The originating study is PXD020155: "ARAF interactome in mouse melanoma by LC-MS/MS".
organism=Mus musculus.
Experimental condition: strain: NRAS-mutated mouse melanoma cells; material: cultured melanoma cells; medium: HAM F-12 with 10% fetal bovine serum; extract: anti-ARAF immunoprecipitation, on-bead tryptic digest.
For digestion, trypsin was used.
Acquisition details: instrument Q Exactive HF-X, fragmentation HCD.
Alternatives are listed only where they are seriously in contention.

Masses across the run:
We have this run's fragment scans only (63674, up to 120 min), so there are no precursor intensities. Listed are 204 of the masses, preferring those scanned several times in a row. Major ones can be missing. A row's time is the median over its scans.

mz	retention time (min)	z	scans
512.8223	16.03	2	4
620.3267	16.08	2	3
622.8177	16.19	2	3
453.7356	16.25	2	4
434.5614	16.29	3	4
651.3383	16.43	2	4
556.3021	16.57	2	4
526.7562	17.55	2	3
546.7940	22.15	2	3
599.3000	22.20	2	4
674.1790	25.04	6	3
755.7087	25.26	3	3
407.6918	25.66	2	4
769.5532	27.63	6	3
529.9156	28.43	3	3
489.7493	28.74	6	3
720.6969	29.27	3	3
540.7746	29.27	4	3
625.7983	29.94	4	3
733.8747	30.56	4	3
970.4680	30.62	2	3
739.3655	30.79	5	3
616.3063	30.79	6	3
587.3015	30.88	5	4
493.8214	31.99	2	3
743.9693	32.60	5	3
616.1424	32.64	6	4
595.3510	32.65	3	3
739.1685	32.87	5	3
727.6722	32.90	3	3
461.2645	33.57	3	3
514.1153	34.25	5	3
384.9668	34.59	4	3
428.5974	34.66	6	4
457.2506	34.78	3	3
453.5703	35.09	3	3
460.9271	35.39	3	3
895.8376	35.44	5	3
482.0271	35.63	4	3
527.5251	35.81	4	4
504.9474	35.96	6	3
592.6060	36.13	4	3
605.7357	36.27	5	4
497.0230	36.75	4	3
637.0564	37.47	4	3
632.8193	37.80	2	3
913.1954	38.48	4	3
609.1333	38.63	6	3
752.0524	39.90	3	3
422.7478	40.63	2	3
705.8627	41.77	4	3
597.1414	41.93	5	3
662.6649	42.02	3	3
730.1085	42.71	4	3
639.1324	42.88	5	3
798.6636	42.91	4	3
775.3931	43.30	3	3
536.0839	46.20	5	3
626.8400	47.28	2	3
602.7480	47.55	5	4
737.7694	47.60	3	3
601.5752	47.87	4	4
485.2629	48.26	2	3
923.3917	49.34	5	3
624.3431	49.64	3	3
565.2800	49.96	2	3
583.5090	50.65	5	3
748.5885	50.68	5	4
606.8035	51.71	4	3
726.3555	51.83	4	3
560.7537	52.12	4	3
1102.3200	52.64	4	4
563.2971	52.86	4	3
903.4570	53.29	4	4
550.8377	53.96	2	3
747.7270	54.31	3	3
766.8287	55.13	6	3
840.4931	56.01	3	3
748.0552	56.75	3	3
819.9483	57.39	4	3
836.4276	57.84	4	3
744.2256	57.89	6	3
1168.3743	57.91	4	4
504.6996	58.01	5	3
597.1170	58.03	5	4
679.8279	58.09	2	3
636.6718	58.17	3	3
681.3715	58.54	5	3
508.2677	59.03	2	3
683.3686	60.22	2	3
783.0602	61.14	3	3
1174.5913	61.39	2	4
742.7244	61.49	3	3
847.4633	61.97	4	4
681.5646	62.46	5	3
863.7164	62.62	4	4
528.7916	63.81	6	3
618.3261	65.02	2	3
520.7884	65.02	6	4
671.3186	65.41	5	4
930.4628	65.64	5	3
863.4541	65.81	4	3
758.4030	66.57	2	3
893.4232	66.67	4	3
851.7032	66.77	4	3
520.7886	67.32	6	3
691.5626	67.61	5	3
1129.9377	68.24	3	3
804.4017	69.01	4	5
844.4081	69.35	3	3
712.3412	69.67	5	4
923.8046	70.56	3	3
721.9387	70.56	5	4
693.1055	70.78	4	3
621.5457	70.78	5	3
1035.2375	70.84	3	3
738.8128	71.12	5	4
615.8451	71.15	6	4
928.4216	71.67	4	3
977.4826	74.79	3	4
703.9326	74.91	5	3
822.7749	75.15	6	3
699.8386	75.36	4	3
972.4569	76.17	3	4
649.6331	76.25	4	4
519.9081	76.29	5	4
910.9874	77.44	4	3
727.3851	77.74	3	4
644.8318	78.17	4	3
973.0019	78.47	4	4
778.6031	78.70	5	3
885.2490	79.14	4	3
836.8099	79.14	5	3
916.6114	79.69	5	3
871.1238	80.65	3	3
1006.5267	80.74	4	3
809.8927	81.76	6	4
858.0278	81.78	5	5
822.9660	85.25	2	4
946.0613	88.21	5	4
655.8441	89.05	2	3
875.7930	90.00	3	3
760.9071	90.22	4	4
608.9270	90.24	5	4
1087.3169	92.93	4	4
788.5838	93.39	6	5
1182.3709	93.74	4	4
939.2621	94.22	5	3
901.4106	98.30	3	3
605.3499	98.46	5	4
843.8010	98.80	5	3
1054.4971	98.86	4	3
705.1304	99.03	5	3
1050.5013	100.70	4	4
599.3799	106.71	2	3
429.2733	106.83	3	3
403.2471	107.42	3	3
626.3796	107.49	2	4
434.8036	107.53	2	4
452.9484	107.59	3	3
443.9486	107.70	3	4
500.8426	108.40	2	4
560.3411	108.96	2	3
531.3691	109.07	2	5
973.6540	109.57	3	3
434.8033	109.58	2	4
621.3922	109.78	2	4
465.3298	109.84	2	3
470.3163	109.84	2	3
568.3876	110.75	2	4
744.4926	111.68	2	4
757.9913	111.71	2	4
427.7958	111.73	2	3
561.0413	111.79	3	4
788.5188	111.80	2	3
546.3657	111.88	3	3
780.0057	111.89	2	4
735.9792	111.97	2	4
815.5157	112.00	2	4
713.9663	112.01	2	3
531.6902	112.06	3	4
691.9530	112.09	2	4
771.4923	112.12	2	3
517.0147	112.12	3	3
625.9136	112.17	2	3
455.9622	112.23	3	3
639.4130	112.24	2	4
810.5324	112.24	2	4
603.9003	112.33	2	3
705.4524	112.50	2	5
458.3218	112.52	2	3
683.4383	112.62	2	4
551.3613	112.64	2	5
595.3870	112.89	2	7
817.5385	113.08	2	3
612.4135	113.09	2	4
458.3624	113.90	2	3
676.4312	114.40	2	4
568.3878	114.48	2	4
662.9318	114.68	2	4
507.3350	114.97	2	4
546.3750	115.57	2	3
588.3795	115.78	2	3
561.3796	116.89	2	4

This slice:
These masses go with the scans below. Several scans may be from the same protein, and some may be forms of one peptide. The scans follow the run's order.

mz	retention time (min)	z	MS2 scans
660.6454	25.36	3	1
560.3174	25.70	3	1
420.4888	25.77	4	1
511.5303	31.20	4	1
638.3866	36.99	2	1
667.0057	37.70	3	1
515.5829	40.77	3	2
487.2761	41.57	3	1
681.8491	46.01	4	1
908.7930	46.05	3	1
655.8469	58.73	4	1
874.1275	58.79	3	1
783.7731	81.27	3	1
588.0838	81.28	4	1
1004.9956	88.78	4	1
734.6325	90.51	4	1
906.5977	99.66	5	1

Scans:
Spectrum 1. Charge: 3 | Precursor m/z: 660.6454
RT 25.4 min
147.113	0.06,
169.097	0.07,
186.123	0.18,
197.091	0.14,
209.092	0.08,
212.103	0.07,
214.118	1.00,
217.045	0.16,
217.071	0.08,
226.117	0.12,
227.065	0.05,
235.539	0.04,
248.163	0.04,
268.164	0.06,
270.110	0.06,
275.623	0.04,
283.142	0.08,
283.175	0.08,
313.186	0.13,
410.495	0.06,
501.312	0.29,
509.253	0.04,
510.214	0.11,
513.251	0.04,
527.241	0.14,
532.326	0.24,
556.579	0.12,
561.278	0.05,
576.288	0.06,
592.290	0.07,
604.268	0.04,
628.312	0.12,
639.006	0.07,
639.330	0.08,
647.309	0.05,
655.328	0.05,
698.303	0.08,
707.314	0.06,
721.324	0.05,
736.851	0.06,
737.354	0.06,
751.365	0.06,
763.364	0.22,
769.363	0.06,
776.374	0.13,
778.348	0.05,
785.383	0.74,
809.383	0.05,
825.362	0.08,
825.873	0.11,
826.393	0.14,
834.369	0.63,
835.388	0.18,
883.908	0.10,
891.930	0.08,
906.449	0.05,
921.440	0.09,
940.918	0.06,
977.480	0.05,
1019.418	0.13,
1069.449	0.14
Fragment matches:
* 147.113 = y1 +K
* 248.163 = y2 +T
* 501.312 = y4 +PR
* 769.363 = y6 +TS(ph)
* 1069.449 = y9 +NGE
* 721.324 = y12²⁺ +ESR
* 834.369 = y14²⁺ +PE
* 556.579 = y14³⁺
* 883.908 = y15²⁺ +V
* 940.918 = y16²⁺ +N
* 214.118 = b2 +VN
* 313.186 = b3 +V
* 513.251 = b9²⁺
* 736.851 = y13-H3PO4²⁺
* 785.383 = y14-H3PO4²⁺
* 825.362 = y14-H2O²⁺
* 891.930 = y16-H3PO4²⁺
* 197.091 = b2-NH3
* 737.354 = b7-H2O
* 186.123 = a2
Possible sequences:
* VNVPEESRNGETS(ph)PRTK (confidence 0.90)
* VNVPEESRNGET(ph)SPRTK (confidence 0.05)
The peaks do not settle the modification site.
Protein: Gamma-adducin (Add3, Q9QYB5)

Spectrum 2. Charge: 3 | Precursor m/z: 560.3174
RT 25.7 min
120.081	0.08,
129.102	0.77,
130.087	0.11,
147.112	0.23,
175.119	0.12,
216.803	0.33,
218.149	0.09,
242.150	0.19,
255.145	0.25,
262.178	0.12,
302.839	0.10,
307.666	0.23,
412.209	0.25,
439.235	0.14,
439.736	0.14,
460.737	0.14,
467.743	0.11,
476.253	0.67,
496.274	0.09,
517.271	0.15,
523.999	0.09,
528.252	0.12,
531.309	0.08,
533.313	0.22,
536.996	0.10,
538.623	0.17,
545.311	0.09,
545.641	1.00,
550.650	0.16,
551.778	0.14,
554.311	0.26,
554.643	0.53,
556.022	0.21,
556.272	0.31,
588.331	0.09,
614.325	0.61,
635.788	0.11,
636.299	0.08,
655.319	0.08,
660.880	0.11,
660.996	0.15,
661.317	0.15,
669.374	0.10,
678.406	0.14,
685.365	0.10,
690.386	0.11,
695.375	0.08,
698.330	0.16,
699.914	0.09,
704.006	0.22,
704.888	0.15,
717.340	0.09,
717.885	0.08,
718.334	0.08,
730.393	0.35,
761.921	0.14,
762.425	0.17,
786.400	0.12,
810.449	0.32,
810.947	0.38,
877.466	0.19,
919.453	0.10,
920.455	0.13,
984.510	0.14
Fragment matches:
* 175.119 = y1 +R
* 517.271 = y5
* 614.325 = y6 +P
* 307.666 = y6²⁺
* 685.365 = y7 +A
* 786.400 = y8 +T
* 984.510 = y10 +PT
* 761.921 = y15²⁺
* 262.178 = b4²⁺
* 533.313 = b10²⁺
* 660.880 = b13²⁺ +PGT
* 255.145 = y2-NH3
* 678.406 = b6-NH3
* 695.375 = b14-H2O²⁺
* 554.311 = prec-H2O³⁺
* 554.643 = prec-NH3³⁺
* 762.425 = y15²⁺ 13C
Possible sequences:
* RLPRATPTTAPGTSPR (confidence 0.99)
Protein: Arf-GAP with GTPase, ANK repeat and PH domain-containing protein 3 (Agap3, Q8VHH5)

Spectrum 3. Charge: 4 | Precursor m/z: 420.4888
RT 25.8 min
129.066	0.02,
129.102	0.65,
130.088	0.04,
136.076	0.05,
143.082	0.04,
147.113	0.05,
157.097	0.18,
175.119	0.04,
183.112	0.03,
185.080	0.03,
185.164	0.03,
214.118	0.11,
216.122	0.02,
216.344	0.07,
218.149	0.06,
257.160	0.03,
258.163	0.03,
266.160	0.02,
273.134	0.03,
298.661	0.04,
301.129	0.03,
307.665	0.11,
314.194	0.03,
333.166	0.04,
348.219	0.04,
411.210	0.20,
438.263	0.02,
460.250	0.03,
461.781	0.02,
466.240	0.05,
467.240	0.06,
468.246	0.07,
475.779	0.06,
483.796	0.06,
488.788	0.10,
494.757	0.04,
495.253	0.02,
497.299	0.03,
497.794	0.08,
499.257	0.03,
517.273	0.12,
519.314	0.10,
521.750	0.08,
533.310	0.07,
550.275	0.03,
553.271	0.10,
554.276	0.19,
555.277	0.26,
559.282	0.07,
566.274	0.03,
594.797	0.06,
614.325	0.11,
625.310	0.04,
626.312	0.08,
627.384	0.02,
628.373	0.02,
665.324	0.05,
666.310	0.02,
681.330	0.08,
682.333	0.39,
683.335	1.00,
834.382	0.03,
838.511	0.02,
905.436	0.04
The same neutral mass as scan 2, at another charge and at about the same time. Recurring here: that scan's b10²⁺, y1, y5, y6 and y6²⁺.
Fragment matches:
* 175.119 = y1 +R
* 460.250 = y4 +TSP
* 517.273 = y5 +G
* 614.325 = y6 +P
* 307.665 = y6²⁺
* 348.219 = b6²⁺
* 497.794 = b9²⁺ +PTT
* 533.310 = b10²⁺ +A
* 499.257 = y5-H2O
* 298.661 = y6-H2O²⁺
* 438.263 = b8-H2O²⁺
* 488.788 = b9-H2O²⁺
Possible sequences:
* RLPRATPTTAPGTSPR (confidence 0.90)
Protein: Arf-GAP with GTPase, ANK repeat and PH domain-containing protein 3 (Agap3, Q8VHH5)
Probably mixed in: GVGASGSFR, charge 2, m/z 419.21; its peaks: b2 157.097, b3 214.118, y4 466.240, y5 553.271, y7 681.330

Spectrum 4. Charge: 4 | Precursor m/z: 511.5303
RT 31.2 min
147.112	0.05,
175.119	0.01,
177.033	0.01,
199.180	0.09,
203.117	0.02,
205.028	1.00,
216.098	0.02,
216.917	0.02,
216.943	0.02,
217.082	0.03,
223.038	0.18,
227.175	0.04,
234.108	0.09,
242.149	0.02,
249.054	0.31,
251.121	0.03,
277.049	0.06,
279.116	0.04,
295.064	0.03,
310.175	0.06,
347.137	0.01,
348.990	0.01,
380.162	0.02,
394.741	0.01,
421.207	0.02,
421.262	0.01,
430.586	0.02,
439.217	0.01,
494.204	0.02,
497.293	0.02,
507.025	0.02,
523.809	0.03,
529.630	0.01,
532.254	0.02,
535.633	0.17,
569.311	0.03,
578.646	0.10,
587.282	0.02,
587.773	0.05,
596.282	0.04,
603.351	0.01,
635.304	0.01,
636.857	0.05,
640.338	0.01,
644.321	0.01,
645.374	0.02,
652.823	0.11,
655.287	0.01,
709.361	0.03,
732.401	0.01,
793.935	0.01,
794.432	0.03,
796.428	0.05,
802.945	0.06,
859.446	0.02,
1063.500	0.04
Fragment matches:
* 147.112 = y1 +K
* 310.175 = y2 +Y
* 439.217 = y3 +E
* 655.287 = y5 +TD
* 645.374 = b11²⁺
* 430.586 = b11³⁺
* 497.293 = b13³⁺ +VT
* 802.945 = b14²⁺ +D
* 535.633 = b14³⁺
* 578.646 = b15³⁺ +E
* 421.207 = y3-H2O
* 587.282 = y10-NH3²⁺
* 523.809 = b9-NH3²⁺
* 636.857 = b11-NH3²⁺
* 793.935 = b14-H2O²⁺
* 794.432 = b14-NH3²⁺
* 507.025 = prec-H2O⁴⁺
Possible sequences:
* IRRSPSRPLPEVTDEYK (confidence 0.90)
Protein: Lupus La protein homolog (Ssb, P32067)

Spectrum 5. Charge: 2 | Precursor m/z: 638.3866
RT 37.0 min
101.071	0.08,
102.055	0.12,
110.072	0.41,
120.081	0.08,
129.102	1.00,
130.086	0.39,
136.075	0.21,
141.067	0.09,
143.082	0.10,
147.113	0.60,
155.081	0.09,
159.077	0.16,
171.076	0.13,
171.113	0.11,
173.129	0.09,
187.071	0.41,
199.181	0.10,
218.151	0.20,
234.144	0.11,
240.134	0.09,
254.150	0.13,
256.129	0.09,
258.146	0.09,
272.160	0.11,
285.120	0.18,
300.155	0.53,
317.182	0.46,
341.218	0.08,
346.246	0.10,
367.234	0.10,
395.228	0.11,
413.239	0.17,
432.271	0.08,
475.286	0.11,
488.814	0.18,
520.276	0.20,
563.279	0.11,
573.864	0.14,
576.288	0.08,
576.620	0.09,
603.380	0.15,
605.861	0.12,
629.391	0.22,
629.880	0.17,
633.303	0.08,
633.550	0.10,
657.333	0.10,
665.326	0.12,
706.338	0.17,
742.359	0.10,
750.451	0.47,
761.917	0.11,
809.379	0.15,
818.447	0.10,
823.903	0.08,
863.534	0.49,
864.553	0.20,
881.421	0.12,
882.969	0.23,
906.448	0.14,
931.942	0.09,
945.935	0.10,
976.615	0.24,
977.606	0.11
Fragment matches:
* 147.113 = y1 +K
* 218.151 = y2 +A
* 346.246 = y3 +K
* 475.286 = y4 +E
* 603.380 = y5 +K
* 750.451 = y6 +F
* 863.534 = y7 +L
* 432.271 = y7²⁺
* 976.615 = y8 +I
* 488.814 = y8²⁺
* 573.864 = y10²⁺ +GI
* 187.071 = b2 +EG
* 300.155 = b3 +I
* 413.239 = b4 +I
* 129.102 = y1-H2O
* 130.086 = y1-NH3
* 395.228 = b4-H2O
* 102.055 = a1
* 159.077 = a2
* 272.160 = a3
* 629.880 = prec-NH3²⁺
* 171.113 = int GI
* 240.134 = int KE-H2O
* 258.146 = int KE
* 120.081 = immonium F
Possible sequences:
* EGIILFKEKAK (confidence 0.99)
Protein: Lupus La protein homolog (Ssb, P32067)

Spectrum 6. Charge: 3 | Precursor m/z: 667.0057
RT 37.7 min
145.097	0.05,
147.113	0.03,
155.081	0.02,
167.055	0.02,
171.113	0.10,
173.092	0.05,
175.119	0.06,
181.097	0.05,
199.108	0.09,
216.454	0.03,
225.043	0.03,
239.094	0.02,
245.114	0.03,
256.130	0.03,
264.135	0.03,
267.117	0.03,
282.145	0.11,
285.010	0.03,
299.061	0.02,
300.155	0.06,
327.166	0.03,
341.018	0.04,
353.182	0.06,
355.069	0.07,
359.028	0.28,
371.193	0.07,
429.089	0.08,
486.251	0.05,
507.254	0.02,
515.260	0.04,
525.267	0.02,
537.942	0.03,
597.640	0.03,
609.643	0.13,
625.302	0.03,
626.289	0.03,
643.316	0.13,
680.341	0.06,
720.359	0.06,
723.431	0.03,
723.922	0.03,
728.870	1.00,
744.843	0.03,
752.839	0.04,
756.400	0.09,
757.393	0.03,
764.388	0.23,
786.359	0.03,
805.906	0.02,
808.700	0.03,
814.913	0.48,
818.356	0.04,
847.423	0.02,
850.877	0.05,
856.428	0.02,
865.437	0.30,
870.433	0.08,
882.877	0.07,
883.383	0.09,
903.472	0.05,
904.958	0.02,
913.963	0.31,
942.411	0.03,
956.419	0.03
Fragment matches:
* 175.119 = y1 +R
* 680.341 = y13²⁺
* 728.870 = y14²⁺ +P
* 764.388 = y15²⁺ +A
* 814.913 = y16²⁺ +T
* 865.437 = y17²⁺ +T
* 913.963 = y18²⁺ +P
* 609.643 = y18³⁺
* 173.092 = b2 +AT
* 371.193 = b4 +PT
* 643.316 = y12-NH3²⁺
* 720.359 = y14-NH3²⁺
* 805.906 = y16-H2O²⁺
* 856.428 = y17-H2O²⁺
* 904.958 = y18-H2O²⁺
* 155.081 = b2-H2O
* 353.182 = b4-H2O
* 525.267 = b6-H2O
* 145.097 = a2
* 171.113 = int GL
* 181.097 = int TP-H2O
* 199.108 = int TP
* 256.130 = int PGT
* 282.145 = int TPT-H2O
* 300.155 = int TPT
* 327.166 = int TAPG
Possible sequences:
* ATPTTAPGTSPRANGLAMER (confidence 0.90)
Protein: Arf-GAP with GTPase, ANK repeat and PH domain-containing protein 3 (Agap3, Q8VHH5)

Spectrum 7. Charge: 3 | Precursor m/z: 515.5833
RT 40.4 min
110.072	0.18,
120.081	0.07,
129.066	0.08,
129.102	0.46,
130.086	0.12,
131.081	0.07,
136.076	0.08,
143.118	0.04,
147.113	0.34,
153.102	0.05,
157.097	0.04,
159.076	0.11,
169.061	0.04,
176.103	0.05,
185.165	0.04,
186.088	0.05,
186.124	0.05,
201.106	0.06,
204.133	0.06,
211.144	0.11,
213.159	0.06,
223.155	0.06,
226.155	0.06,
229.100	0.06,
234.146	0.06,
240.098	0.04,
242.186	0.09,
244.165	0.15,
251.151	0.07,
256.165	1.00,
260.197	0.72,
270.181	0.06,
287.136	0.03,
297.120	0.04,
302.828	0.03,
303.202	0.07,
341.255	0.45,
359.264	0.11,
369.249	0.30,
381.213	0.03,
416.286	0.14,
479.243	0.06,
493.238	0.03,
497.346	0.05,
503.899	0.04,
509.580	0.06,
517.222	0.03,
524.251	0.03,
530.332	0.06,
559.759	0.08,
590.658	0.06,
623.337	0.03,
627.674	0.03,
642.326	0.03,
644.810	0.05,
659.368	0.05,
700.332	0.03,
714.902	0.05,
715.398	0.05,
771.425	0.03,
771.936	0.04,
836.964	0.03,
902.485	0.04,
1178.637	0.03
Fragment matches:
* 147.113 = y1 +K
* 234.146 = y2 +S
* 381.213 = y3 +F
* 623.337 = y5 +EL
* 559.759 = y9²⁺
* 644.810 = y11²⁺ +GL
* 129.102 = y1-H2O
* 130.086 = y1-NH3
* 493.238 = y8-H2O²⁺
* 700.332 = y12-NH3²⁺
* 240.098 = b2-NH3
* 297.120 = b3-NH3
* 524.251 = b5-H2O
* 517.222 = b9-H2O²⁺
* 509.580 = prec-H2O³⁺
* 110.072 = immonium H
* 120.081 = immonium F
Possible sequences:
* QQGLDENHELFSK (confidence 0.99)
Protein: a variant or close relative of Gamma-adducin (Add3, Q9QYB5)
Probably mixed in: TGQPMIHIYLDKETGKPK, charge 4, m/z 514.78; its peaks: b2 159.076, y2 244.165, b3 287.136, y5 530.332, y6 659.368, y10 1178.637

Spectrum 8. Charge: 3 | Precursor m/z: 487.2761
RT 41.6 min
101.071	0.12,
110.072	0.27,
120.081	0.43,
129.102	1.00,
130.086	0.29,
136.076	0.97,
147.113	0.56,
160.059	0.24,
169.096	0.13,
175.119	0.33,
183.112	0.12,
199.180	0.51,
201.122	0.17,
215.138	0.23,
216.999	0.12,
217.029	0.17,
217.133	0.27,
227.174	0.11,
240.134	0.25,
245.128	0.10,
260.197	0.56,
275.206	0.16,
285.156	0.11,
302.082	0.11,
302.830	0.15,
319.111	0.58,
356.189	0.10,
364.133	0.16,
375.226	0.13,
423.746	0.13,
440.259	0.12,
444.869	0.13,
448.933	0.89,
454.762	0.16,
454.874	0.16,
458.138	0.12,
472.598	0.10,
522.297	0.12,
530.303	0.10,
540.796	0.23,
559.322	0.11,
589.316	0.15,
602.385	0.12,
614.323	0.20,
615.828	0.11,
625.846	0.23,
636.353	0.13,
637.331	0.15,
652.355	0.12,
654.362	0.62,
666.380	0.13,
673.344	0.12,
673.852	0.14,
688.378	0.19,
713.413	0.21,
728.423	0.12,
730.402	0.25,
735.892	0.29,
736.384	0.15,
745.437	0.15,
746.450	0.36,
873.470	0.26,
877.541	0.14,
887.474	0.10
Fragment matches:
* 175.119 = y1 +R
* 636.353 = y5
* 375.226 = y6²⁺ +L
* 423.746 = y7²⁺ +P
* 559.322 = y10²⁺ +GLT
* 448.933 = y12³⁺ +AR
* 614.323 = b6
* 356.189 = b7²⁺ +P
* 522.297 = y9-NH3²⁺
* 730.402 = prec²⁺
* 136.076 = immonium Y
Possible sequences:
* DARGLTPLAYARR (confidence 0.90)
Protein: Arf-GAP with GTPase, ANK repeat and PH domain-containing protein 3 (Agap3, Q8VHH5)

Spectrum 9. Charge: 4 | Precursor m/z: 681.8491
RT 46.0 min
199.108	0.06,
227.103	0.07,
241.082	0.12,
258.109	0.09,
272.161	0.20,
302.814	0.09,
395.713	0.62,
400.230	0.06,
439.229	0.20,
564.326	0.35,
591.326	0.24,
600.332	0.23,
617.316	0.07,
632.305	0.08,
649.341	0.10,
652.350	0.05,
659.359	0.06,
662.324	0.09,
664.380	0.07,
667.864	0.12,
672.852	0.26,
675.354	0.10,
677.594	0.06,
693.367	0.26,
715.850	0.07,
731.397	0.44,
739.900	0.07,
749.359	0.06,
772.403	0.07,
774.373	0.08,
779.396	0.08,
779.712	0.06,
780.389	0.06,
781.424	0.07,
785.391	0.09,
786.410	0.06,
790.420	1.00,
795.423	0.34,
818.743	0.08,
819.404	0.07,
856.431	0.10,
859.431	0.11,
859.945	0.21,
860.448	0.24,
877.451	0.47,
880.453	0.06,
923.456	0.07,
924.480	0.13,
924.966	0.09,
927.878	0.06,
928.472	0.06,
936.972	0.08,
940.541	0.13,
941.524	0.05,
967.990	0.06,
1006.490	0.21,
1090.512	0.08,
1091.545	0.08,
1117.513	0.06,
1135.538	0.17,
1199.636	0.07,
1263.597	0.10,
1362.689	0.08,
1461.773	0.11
Fragment matches:
* 564.326 = y5
* 693.367 = y6 +E
* 790.420 = y7 +P
* 395.713 = y7²⁺
* 877.451 = y8 +S
* 439.229 = y8²⁺
* 1006.490 = y9 +E
* 1135.538 = y10 +E
* 1263.597 = y11 +Q
* 632.305 = y11²⁺
* 785.391 = y20³⁺
* 272.161 = b3 +SAL
* 664.380 = b6 +VHR
* 940.541 = b8 +YL
* 1199.636 = b11 +TGT
* 600.332 = b11²⁺
* 1461.773 = b13 +YV
* 731.397 = b13²⁺
* 795.423 = b14²⁺ +Q
* 859.945 = b15²⁺ +E
* 924.480 = b16²⁺ +E
* 967.990 = b17²⁺ +S
* 675.354 = y6-H2O
* 772.403 = y7-H2O
* 859.431 = y8-H2O
* 1117.513 = y10-H2O
* 591.326 = b11-H2O²⁺
* 672.852 = b12-H2O²⁺
* 786.410 = b14-H2O²⁺
* 677.594 = prec-NH3⁴⁺
* 1362.689 = prec²⁺
* 199.108 = int PE-CO
* 227.103 = int PE
* 258.109 = int QE
* 860.448 = b15²⁺ 13C
Possible sequences:
* SALVHRYLTGTYVQEESPEGGRFK (confidence 0.99)
Protein: Arf-GAP with GTPase, ANK repeat and PH domain-containing protein 3 (Agap3, Q8VHH5) (or a close relative)

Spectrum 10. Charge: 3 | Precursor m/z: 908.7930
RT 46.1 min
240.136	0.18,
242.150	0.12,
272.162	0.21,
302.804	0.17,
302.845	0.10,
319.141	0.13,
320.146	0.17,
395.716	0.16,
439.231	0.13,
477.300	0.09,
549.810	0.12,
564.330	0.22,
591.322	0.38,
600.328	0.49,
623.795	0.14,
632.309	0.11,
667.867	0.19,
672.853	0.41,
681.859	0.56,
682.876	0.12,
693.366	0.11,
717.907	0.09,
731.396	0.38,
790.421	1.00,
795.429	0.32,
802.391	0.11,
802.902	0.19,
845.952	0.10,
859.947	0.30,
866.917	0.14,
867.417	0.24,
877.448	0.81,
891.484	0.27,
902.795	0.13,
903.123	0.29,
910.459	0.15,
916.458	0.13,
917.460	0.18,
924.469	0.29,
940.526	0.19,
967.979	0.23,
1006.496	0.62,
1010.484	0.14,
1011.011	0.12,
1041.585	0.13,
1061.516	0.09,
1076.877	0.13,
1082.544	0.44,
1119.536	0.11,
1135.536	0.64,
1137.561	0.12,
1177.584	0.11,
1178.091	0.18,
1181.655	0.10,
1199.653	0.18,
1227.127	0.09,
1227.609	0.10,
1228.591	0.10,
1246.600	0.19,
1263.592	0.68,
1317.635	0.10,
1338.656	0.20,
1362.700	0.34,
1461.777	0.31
The same neutral mass as scan 9, at another charge and at about the same time. The peaks in common include scan 9's y7, y7²⁺, y8, y8²⁺, y9, y10, y11 and y11²⁺.
Fragment matches:
* 564.330 = y5
* 693.366 = y6 +E
* 790.421 = y7 +P
* 395.716 = y7²⁺
* 877.448 = y8 +S
* 439.231 = y8²⁺
* 1006.496 = y9 +E
* 1135.536 = y10 +E
* 1263.592 = y11 +Q
* 632.309 = y11²⁺
* 1177.584 = y20²⁺
* 1227.127 = y21²⁺ +V
* 272.162 = b3 +SAL
* 940.526 = b8
* 1041.585 = b9 +T
* 549.810 = b10²⁺ +G
* 1199.653 = b11 +T
* 600.328 = b11²⁺
* 1362.700 = b12 +Y
* 681.859 = b12²⁺
* 1461.777 = b13 +V
* 731.396 = b13²⁺
* 795.429 = b14²⁺ +Q
* 859.947 = b15²⁺ +E
* 924.469 = b16²⁺ +E
* 967.979 = b17²⁺ +S
* 623.795 = y11-NH3²⁺
* 1181.655 = b11-H2O
* 591.322 = b11-H2O²⁺
* 672.853 = b12-H2O²⁺
* 902.795 = prec-H2O³⁺
* 903.123 = prec-NH3³⁺
* 1178.091 = y20²⁺ 13C
Possible sequences:
* SALVHRYLTGTYVQEESPEGGRFK (confidence 0.99)
Protein: Arf-GAP with GTPase, ANK repeat and PH domain-containing protein 3 (Agap3, Q8VHH5) (or a close relative)

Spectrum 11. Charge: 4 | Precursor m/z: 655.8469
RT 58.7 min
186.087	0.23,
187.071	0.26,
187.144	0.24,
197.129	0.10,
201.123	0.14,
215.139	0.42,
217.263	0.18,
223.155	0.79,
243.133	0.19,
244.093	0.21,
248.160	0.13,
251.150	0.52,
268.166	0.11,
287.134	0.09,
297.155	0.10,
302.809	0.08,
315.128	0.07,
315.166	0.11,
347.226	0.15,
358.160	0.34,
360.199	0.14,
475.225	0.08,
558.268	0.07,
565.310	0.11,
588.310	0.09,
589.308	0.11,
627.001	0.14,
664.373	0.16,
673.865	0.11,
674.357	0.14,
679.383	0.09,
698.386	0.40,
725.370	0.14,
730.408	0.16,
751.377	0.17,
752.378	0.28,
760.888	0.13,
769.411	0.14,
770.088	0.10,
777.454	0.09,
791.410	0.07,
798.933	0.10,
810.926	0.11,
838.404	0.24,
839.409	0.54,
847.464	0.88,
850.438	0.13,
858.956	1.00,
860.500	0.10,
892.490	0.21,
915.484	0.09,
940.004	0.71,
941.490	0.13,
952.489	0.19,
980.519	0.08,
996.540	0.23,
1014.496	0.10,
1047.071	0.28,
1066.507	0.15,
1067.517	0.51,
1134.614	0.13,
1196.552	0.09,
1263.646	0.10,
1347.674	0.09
Fragment matches:
* 248.160 = y2 +TK
* 347.226 = y3 +V
* 860.500 = y8
* 673.865 = y12²⁺
* 730.408 = y13²⁺ +L
* 798.933 = y14²⁺ +H
* 847.464 = y15²⁺ +P
* 565.310 = y15³⁺
* 940.004 = y17²⁺ +GQ
* 627.001 = y17³⁺
* 996.540 = y18²⁺ +L
* 1047.071 = y19²⁺ +T
* 698.386 = y19³⁺
* 769.411 = y22³⁺ +GGV
* 850.438 = y25³⁺ +GGE
* 186.087 = b3 +AGG
* 315.128 = b4 +E
* 287.134 = a4
* 244.093 = int GGE
* 315.166 = int GGVT
Possible sequences:
* AGGEGGVTLGQPHLSRQDLATLDVTK (confidence 0.99)
Protein: Eukaryotic translation initiation factor 2 subunit 3, X-linked (Eif2s3x, Q9Z0N1)
Probably mixed in: LEDLSYLDGQR, charge 2, m/z 654.83; its peaks: b2 243.133, b3 358.160, y3 360.199, y4 475.225, y5 588.310, y7 838.404, y9 1066.507

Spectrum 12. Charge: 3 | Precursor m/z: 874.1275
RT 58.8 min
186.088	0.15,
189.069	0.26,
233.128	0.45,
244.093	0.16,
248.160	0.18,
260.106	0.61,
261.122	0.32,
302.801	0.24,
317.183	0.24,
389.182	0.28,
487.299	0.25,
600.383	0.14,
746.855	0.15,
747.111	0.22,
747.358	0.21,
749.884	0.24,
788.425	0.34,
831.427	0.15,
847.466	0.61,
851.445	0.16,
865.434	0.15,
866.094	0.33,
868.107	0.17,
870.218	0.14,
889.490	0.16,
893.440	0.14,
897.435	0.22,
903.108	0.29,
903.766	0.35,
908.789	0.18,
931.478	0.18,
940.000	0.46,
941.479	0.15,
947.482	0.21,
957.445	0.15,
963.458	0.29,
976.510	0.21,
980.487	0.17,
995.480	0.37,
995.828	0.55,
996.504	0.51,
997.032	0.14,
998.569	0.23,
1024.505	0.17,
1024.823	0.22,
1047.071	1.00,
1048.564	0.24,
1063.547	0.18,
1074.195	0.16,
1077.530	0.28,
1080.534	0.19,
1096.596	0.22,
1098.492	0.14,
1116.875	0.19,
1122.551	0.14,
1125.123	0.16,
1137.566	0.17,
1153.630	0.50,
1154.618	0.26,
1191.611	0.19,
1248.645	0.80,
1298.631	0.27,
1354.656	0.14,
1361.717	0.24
Same neutral mass as scan 11, at another charge and at about the same time. The peaks in common include that scan's b3, y2, y15²⁺, y17²⁺ and y19²⁺.
Fragment matches:
* 248.160 = y2 +TK
* 847.466 = y15²⁺
* 940.000 = y17²⁺ +GQ
* 1047.071 = y19²⁺ +TL
* 1096.596 = y20²⁺ +V
* 1125.123 = y21²⁺ +G
* 1153.630 = y22²⁺ +G
* 186.088 = b3 +AGG
* 1024.505 = b12
* 1137.566 = b23²⁺
* 931.478 = y17-NH3²⁺
* 996.504 = a12
* 868.107 = prec-H2O³⁺
* 244.093 = int GGE
Possible sequences:
* AGGEGGVTLGQPHLSRQDLATLDVTK (confidence 0.90)
Protein: Eukaryotic translation initiation factor 2 subunit 3, X-linked (Eif2s3x, Q9Z0N1)

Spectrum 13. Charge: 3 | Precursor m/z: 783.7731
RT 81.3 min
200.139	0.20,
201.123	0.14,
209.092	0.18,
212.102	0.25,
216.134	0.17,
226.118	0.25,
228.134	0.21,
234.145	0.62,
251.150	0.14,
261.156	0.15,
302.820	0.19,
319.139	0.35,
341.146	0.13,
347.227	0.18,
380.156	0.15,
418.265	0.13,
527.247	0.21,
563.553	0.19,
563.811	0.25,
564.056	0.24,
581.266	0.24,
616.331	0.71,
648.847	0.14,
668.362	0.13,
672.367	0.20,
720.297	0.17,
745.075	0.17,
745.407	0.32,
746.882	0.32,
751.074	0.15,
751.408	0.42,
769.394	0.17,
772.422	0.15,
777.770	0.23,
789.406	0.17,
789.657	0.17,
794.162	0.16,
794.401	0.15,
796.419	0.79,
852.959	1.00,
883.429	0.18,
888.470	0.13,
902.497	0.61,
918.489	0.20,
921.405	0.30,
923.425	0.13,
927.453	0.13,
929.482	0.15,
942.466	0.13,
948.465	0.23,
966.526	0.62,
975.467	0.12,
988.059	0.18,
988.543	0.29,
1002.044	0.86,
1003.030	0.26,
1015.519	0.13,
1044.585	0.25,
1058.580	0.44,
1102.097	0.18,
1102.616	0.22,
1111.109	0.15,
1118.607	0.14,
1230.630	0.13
Fragment matches:
* 234.145 = y2 +SK
* 347.227 = y3 +L
* 418.265 = y4 +A
* 1044.585 = y18²⁺
* 616.331 = b10²⁺
* 746.882 = b12²⁺ +FN
* 796.419 = b13²⁺ +V
* 852.959 = b14²⁺ +I
* 902.497 = b15²⁺ +V
* 966.526 = b16²⁺ +Q
* 1002.044 = b17²⁺ +A
* 1058.580 = b18²⁺ +L
* 1102.097 = b19²⁺ +S
* 216.134 = y2-H2O
* 201.123 = y4-NH3²⁺
* 777.770 = prec-H2O³⁺
* 200.139 = int LN-CO
* 228.134 = int LN
Possible sequences:
* FNRLNRLTTDFNVIVQALSK (confidence 0.99)
Protein: Lupus La protein homolog (Ssb, P32067)

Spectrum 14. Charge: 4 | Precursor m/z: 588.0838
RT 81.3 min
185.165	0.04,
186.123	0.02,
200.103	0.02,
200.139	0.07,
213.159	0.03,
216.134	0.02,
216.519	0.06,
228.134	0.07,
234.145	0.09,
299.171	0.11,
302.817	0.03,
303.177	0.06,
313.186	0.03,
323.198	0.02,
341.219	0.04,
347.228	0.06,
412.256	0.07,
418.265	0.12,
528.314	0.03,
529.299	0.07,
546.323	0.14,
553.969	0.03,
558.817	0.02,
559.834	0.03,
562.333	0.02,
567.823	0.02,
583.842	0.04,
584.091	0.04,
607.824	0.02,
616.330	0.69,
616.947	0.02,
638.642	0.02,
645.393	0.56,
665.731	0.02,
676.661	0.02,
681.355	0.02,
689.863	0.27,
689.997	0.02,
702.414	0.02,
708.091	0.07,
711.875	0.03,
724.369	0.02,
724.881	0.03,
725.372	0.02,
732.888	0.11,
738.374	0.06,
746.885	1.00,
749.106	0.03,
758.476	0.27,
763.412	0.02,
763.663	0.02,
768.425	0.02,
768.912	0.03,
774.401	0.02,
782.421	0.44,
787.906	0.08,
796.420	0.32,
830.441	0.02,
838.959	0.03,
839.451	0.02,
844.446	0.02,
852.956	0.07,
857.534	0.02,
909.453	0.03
The same neutral mass as scan 13, in a different charge state and at about the same time. The peaks in common include scan 13's b10²⁺, b12²⁺, b13²⁺, b14²⁺, y2, y3 and y4.
Fragment matches:
* 234.145 = y2 +SK
* 347.228 = y3 +L
* 418.265 = y4 +A
* 546.323 = y5 +Q
* 645.393 = y6 +V
* 323.198 = y6²⁺
* 758.476 = y7 +I
* 559.834 = y10²⁺ +FNV
* 558.817 = b9²⁺
* 616.330 = b10²⁺ +D
* 689.863 = b11²⁺ +F
* 746.885 = b12²⁺ +N
* 796.420 = b13²⁺ +V
* 852.956 = b14²⁺ +I
* 216.134 = y2-H2O
* 528.314 = y5-H2O
* 529.299 = y5-NH3
* 681.355 = b11-NH3²⁺
* 738.374 = b12-NH3²⁺
* 787.906 = b13-NH3²⁺
* 844.446 = b14-NH3²⁺
* 185.165 = int VI-CO
* 200.103 = int QA
* 200.139 = int LN-CO
* 213.159 = int VI
* 228.134 = int LN
* 299.171 = int VQA
* 313.186 = int QAL
* 341.219 = int IVQ
* 412.256 = int IVQA
Possible sequences:
* FNRLNRLTTDFNVIVQALSK (confidence 0.99)
Protein: Lupus La protein homolog (Ssb, P32067)

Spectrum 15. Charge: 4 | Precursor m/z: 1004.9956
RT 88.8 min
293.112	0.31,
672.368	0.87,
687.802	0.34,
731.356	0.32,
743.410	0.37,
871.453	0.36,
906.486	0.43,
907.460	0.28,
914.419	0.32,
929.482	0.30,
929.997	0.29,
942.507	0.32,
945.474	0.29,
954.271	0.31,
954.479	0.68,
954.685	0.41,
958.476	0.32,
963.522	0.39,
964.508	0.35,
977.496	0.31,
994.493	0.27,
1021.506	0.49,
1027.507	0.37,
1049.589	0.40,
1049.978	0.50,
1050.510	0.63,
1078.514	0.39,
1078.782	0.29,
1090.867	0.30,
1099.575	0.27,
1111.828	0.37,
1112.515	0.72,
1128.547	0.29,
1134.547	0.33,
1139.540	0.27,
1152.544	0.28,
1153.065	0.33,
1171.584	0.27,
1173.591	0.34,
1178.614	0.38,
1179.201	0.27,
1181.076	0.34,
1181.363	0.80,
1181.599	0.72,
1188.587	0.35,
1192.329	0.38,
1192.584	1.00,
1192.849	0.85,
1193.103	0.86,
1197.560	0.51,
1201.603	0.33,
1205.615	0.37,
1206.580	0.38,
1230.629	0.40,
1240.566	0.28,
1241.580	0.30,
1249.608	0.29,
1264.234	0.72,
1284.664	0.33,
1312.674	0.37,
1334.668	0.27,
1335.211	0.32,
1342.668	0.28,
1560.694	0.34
Fragment matches: none made
Possible sequences: none found

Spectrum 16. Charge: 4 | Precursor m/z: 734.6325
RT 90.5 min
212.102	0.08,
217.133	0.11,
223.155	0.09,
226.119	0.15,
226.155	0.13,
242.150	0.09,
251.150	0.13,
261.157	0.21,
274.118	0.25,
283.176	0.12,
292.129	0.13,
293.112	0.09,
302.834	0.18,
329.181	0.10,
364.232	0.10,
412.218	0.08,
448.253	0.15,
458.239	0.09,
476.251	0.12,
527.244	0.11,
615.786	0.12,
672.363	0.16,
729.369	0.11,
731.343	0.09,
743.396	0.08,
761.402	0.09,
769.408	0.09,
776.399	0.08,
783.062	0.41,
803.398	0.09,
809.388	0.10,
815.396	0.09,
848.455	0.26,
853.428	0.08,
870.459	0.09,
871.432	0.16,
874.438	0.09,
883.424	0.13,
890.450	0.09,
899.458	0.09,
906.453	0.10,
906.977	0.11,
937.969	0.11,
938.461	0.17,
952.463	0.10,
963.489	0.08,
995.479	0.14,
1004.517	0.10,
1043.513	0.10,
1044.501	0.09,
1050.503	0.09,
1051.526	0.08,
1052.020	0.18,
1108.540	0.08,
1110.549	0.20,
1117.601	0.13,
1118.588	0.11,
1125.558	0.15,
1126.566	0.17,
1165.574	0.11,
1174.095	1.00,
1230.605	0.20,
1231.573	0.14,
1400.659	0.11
Fragment matches:
* 761.402 = y6
* 848.455 = y7 +S
* 1117.601 = y10 +LGV
* 937.969 = y16²⁺
* 995.479 = y17²⁺ +D
* 1052.020 = y18²⁺ +L
* 1125.558 = y19²⁺ +F
* 1174.095 = y20²⁺ +P
* 783.062 = y20³⁺
* 242.150 = b3 +IAG
* 329.181 = b4 +S
* 476.251 = b5 +F
* 743.396 = y6-H2O
* 729.369 = y13-NH3²⁺
* 1043.513 = y18-NH3²⁺
* 1165.574 = y20-NH3²⁺
* 458.239 = b5-H2O
* 448.253 = a5
* 274.118 = int GSF-H2O
* 292.129 = int GSF
Possible sequences:
* IAGSFLPFLDEDRLEDLGVSSLEERK (confidence 0.90)
Protein: Deoxynucleoside triphosphate triphosphohydrolase SAMHD1 (Samhd1, Q60710)

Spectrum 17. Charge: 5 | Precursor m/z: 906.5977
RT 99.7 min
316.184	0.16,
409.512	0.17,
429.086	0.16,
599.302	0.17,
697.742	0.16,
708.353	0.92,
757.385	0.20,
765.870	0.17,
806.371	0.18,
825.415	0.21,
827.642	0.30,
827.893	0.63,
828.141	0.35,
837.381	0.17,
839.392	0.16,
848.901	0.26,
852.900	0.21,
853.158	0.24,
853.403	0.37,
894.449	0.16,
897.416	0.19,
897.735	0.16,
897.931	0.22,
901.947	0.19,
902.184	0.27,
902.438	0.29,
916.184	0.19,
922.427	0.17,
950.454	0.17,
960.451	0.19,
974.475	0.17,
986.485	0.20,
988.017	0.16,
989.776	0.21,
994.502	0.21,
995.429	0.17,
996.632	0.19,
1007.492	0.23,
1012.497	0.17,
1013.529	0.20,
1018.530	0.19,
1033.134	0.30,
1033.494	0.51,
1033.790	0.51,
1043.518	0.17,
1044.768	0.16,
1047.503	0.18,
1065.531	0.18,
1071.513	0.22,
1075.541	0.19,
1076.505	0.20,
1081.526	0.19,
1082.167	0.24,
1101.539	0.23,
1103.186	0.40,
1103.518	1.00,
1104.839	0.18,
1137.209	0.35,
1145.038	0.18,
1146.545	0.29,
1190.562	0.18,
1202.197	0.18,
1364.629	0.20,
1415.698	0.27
Fragment matches: none made
Possible sequences: no peptide assigned

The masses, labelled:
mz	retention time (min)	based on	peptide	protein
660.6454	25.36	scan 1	VNVPEESRNGETS(ph)PRTK (site uncertain)	Add3
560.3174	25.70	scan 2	RLPRATPTTAPGTSPR	Agap3
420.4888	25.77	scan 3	RLPRATPTTAPGTSPR	Agap3
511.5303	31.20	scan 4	IRRSPSRPLPEVTDEYK	Ssb
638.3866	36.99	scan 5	EGIILFKEKAK	Ssb
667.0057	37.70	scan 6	ATPTTAPGTSPRANGLAMER	Agap3
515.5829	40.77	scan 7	QQGLDENHELFSK	a variant or close relative of Add3
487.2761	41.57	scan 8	DARGLTPLAYARR	Agap3
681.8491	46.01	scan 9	SALVHRYLTGTYVQEESPEGGRFK	Agap3 (or a close relative)
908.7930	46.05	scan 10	SALVHRYLTGTYVQEESPEGGRFK	Agap3 (or a close relative)
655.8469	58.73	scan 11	AGGEGGVTLGQPHLSRQDLATLDVTK	Eif2s3x
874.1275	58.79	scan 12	AGGEGGVTLGQPHLSRQDLATLDVTK	Eif2s3x
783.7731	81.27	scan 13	FNRLNRLTTDFNVIVQALSK	Ssb
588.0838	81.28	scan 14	FNRLNRLTTDFNVIVQALSK	Ssb
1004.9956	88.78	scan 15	not assigned	-
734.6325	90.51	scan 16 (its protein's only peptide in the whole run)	IAGSFLPFLDEDRLEDLGVSSLEERK	Samhd1 (rests on one peptide)
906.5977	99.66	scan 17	not assigned	-

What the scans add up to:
- Scans 1 and 7: 2 peptides of Gamma-adducin (Add3, Q9QYB5) or of its close relatives.
- Scans 2, 3, 6, 8, 9 and 10: 4 peptides of Arf-GAP with GTPase, ANK repeat and PH domain-containing protein 3 (Agap3, Q8VHH5). These scans cover residues 140-163, 465-488 and 851-863 of its 910 residues. 1 of the peptides could also come from a close relative.
- Scans 4, 5, 13 and 14: 3 peptides of Lupus La protein homolog (Ssb, P32067). These scans cover residues 55-74, 89-105 and 269-279 of its 415 residues.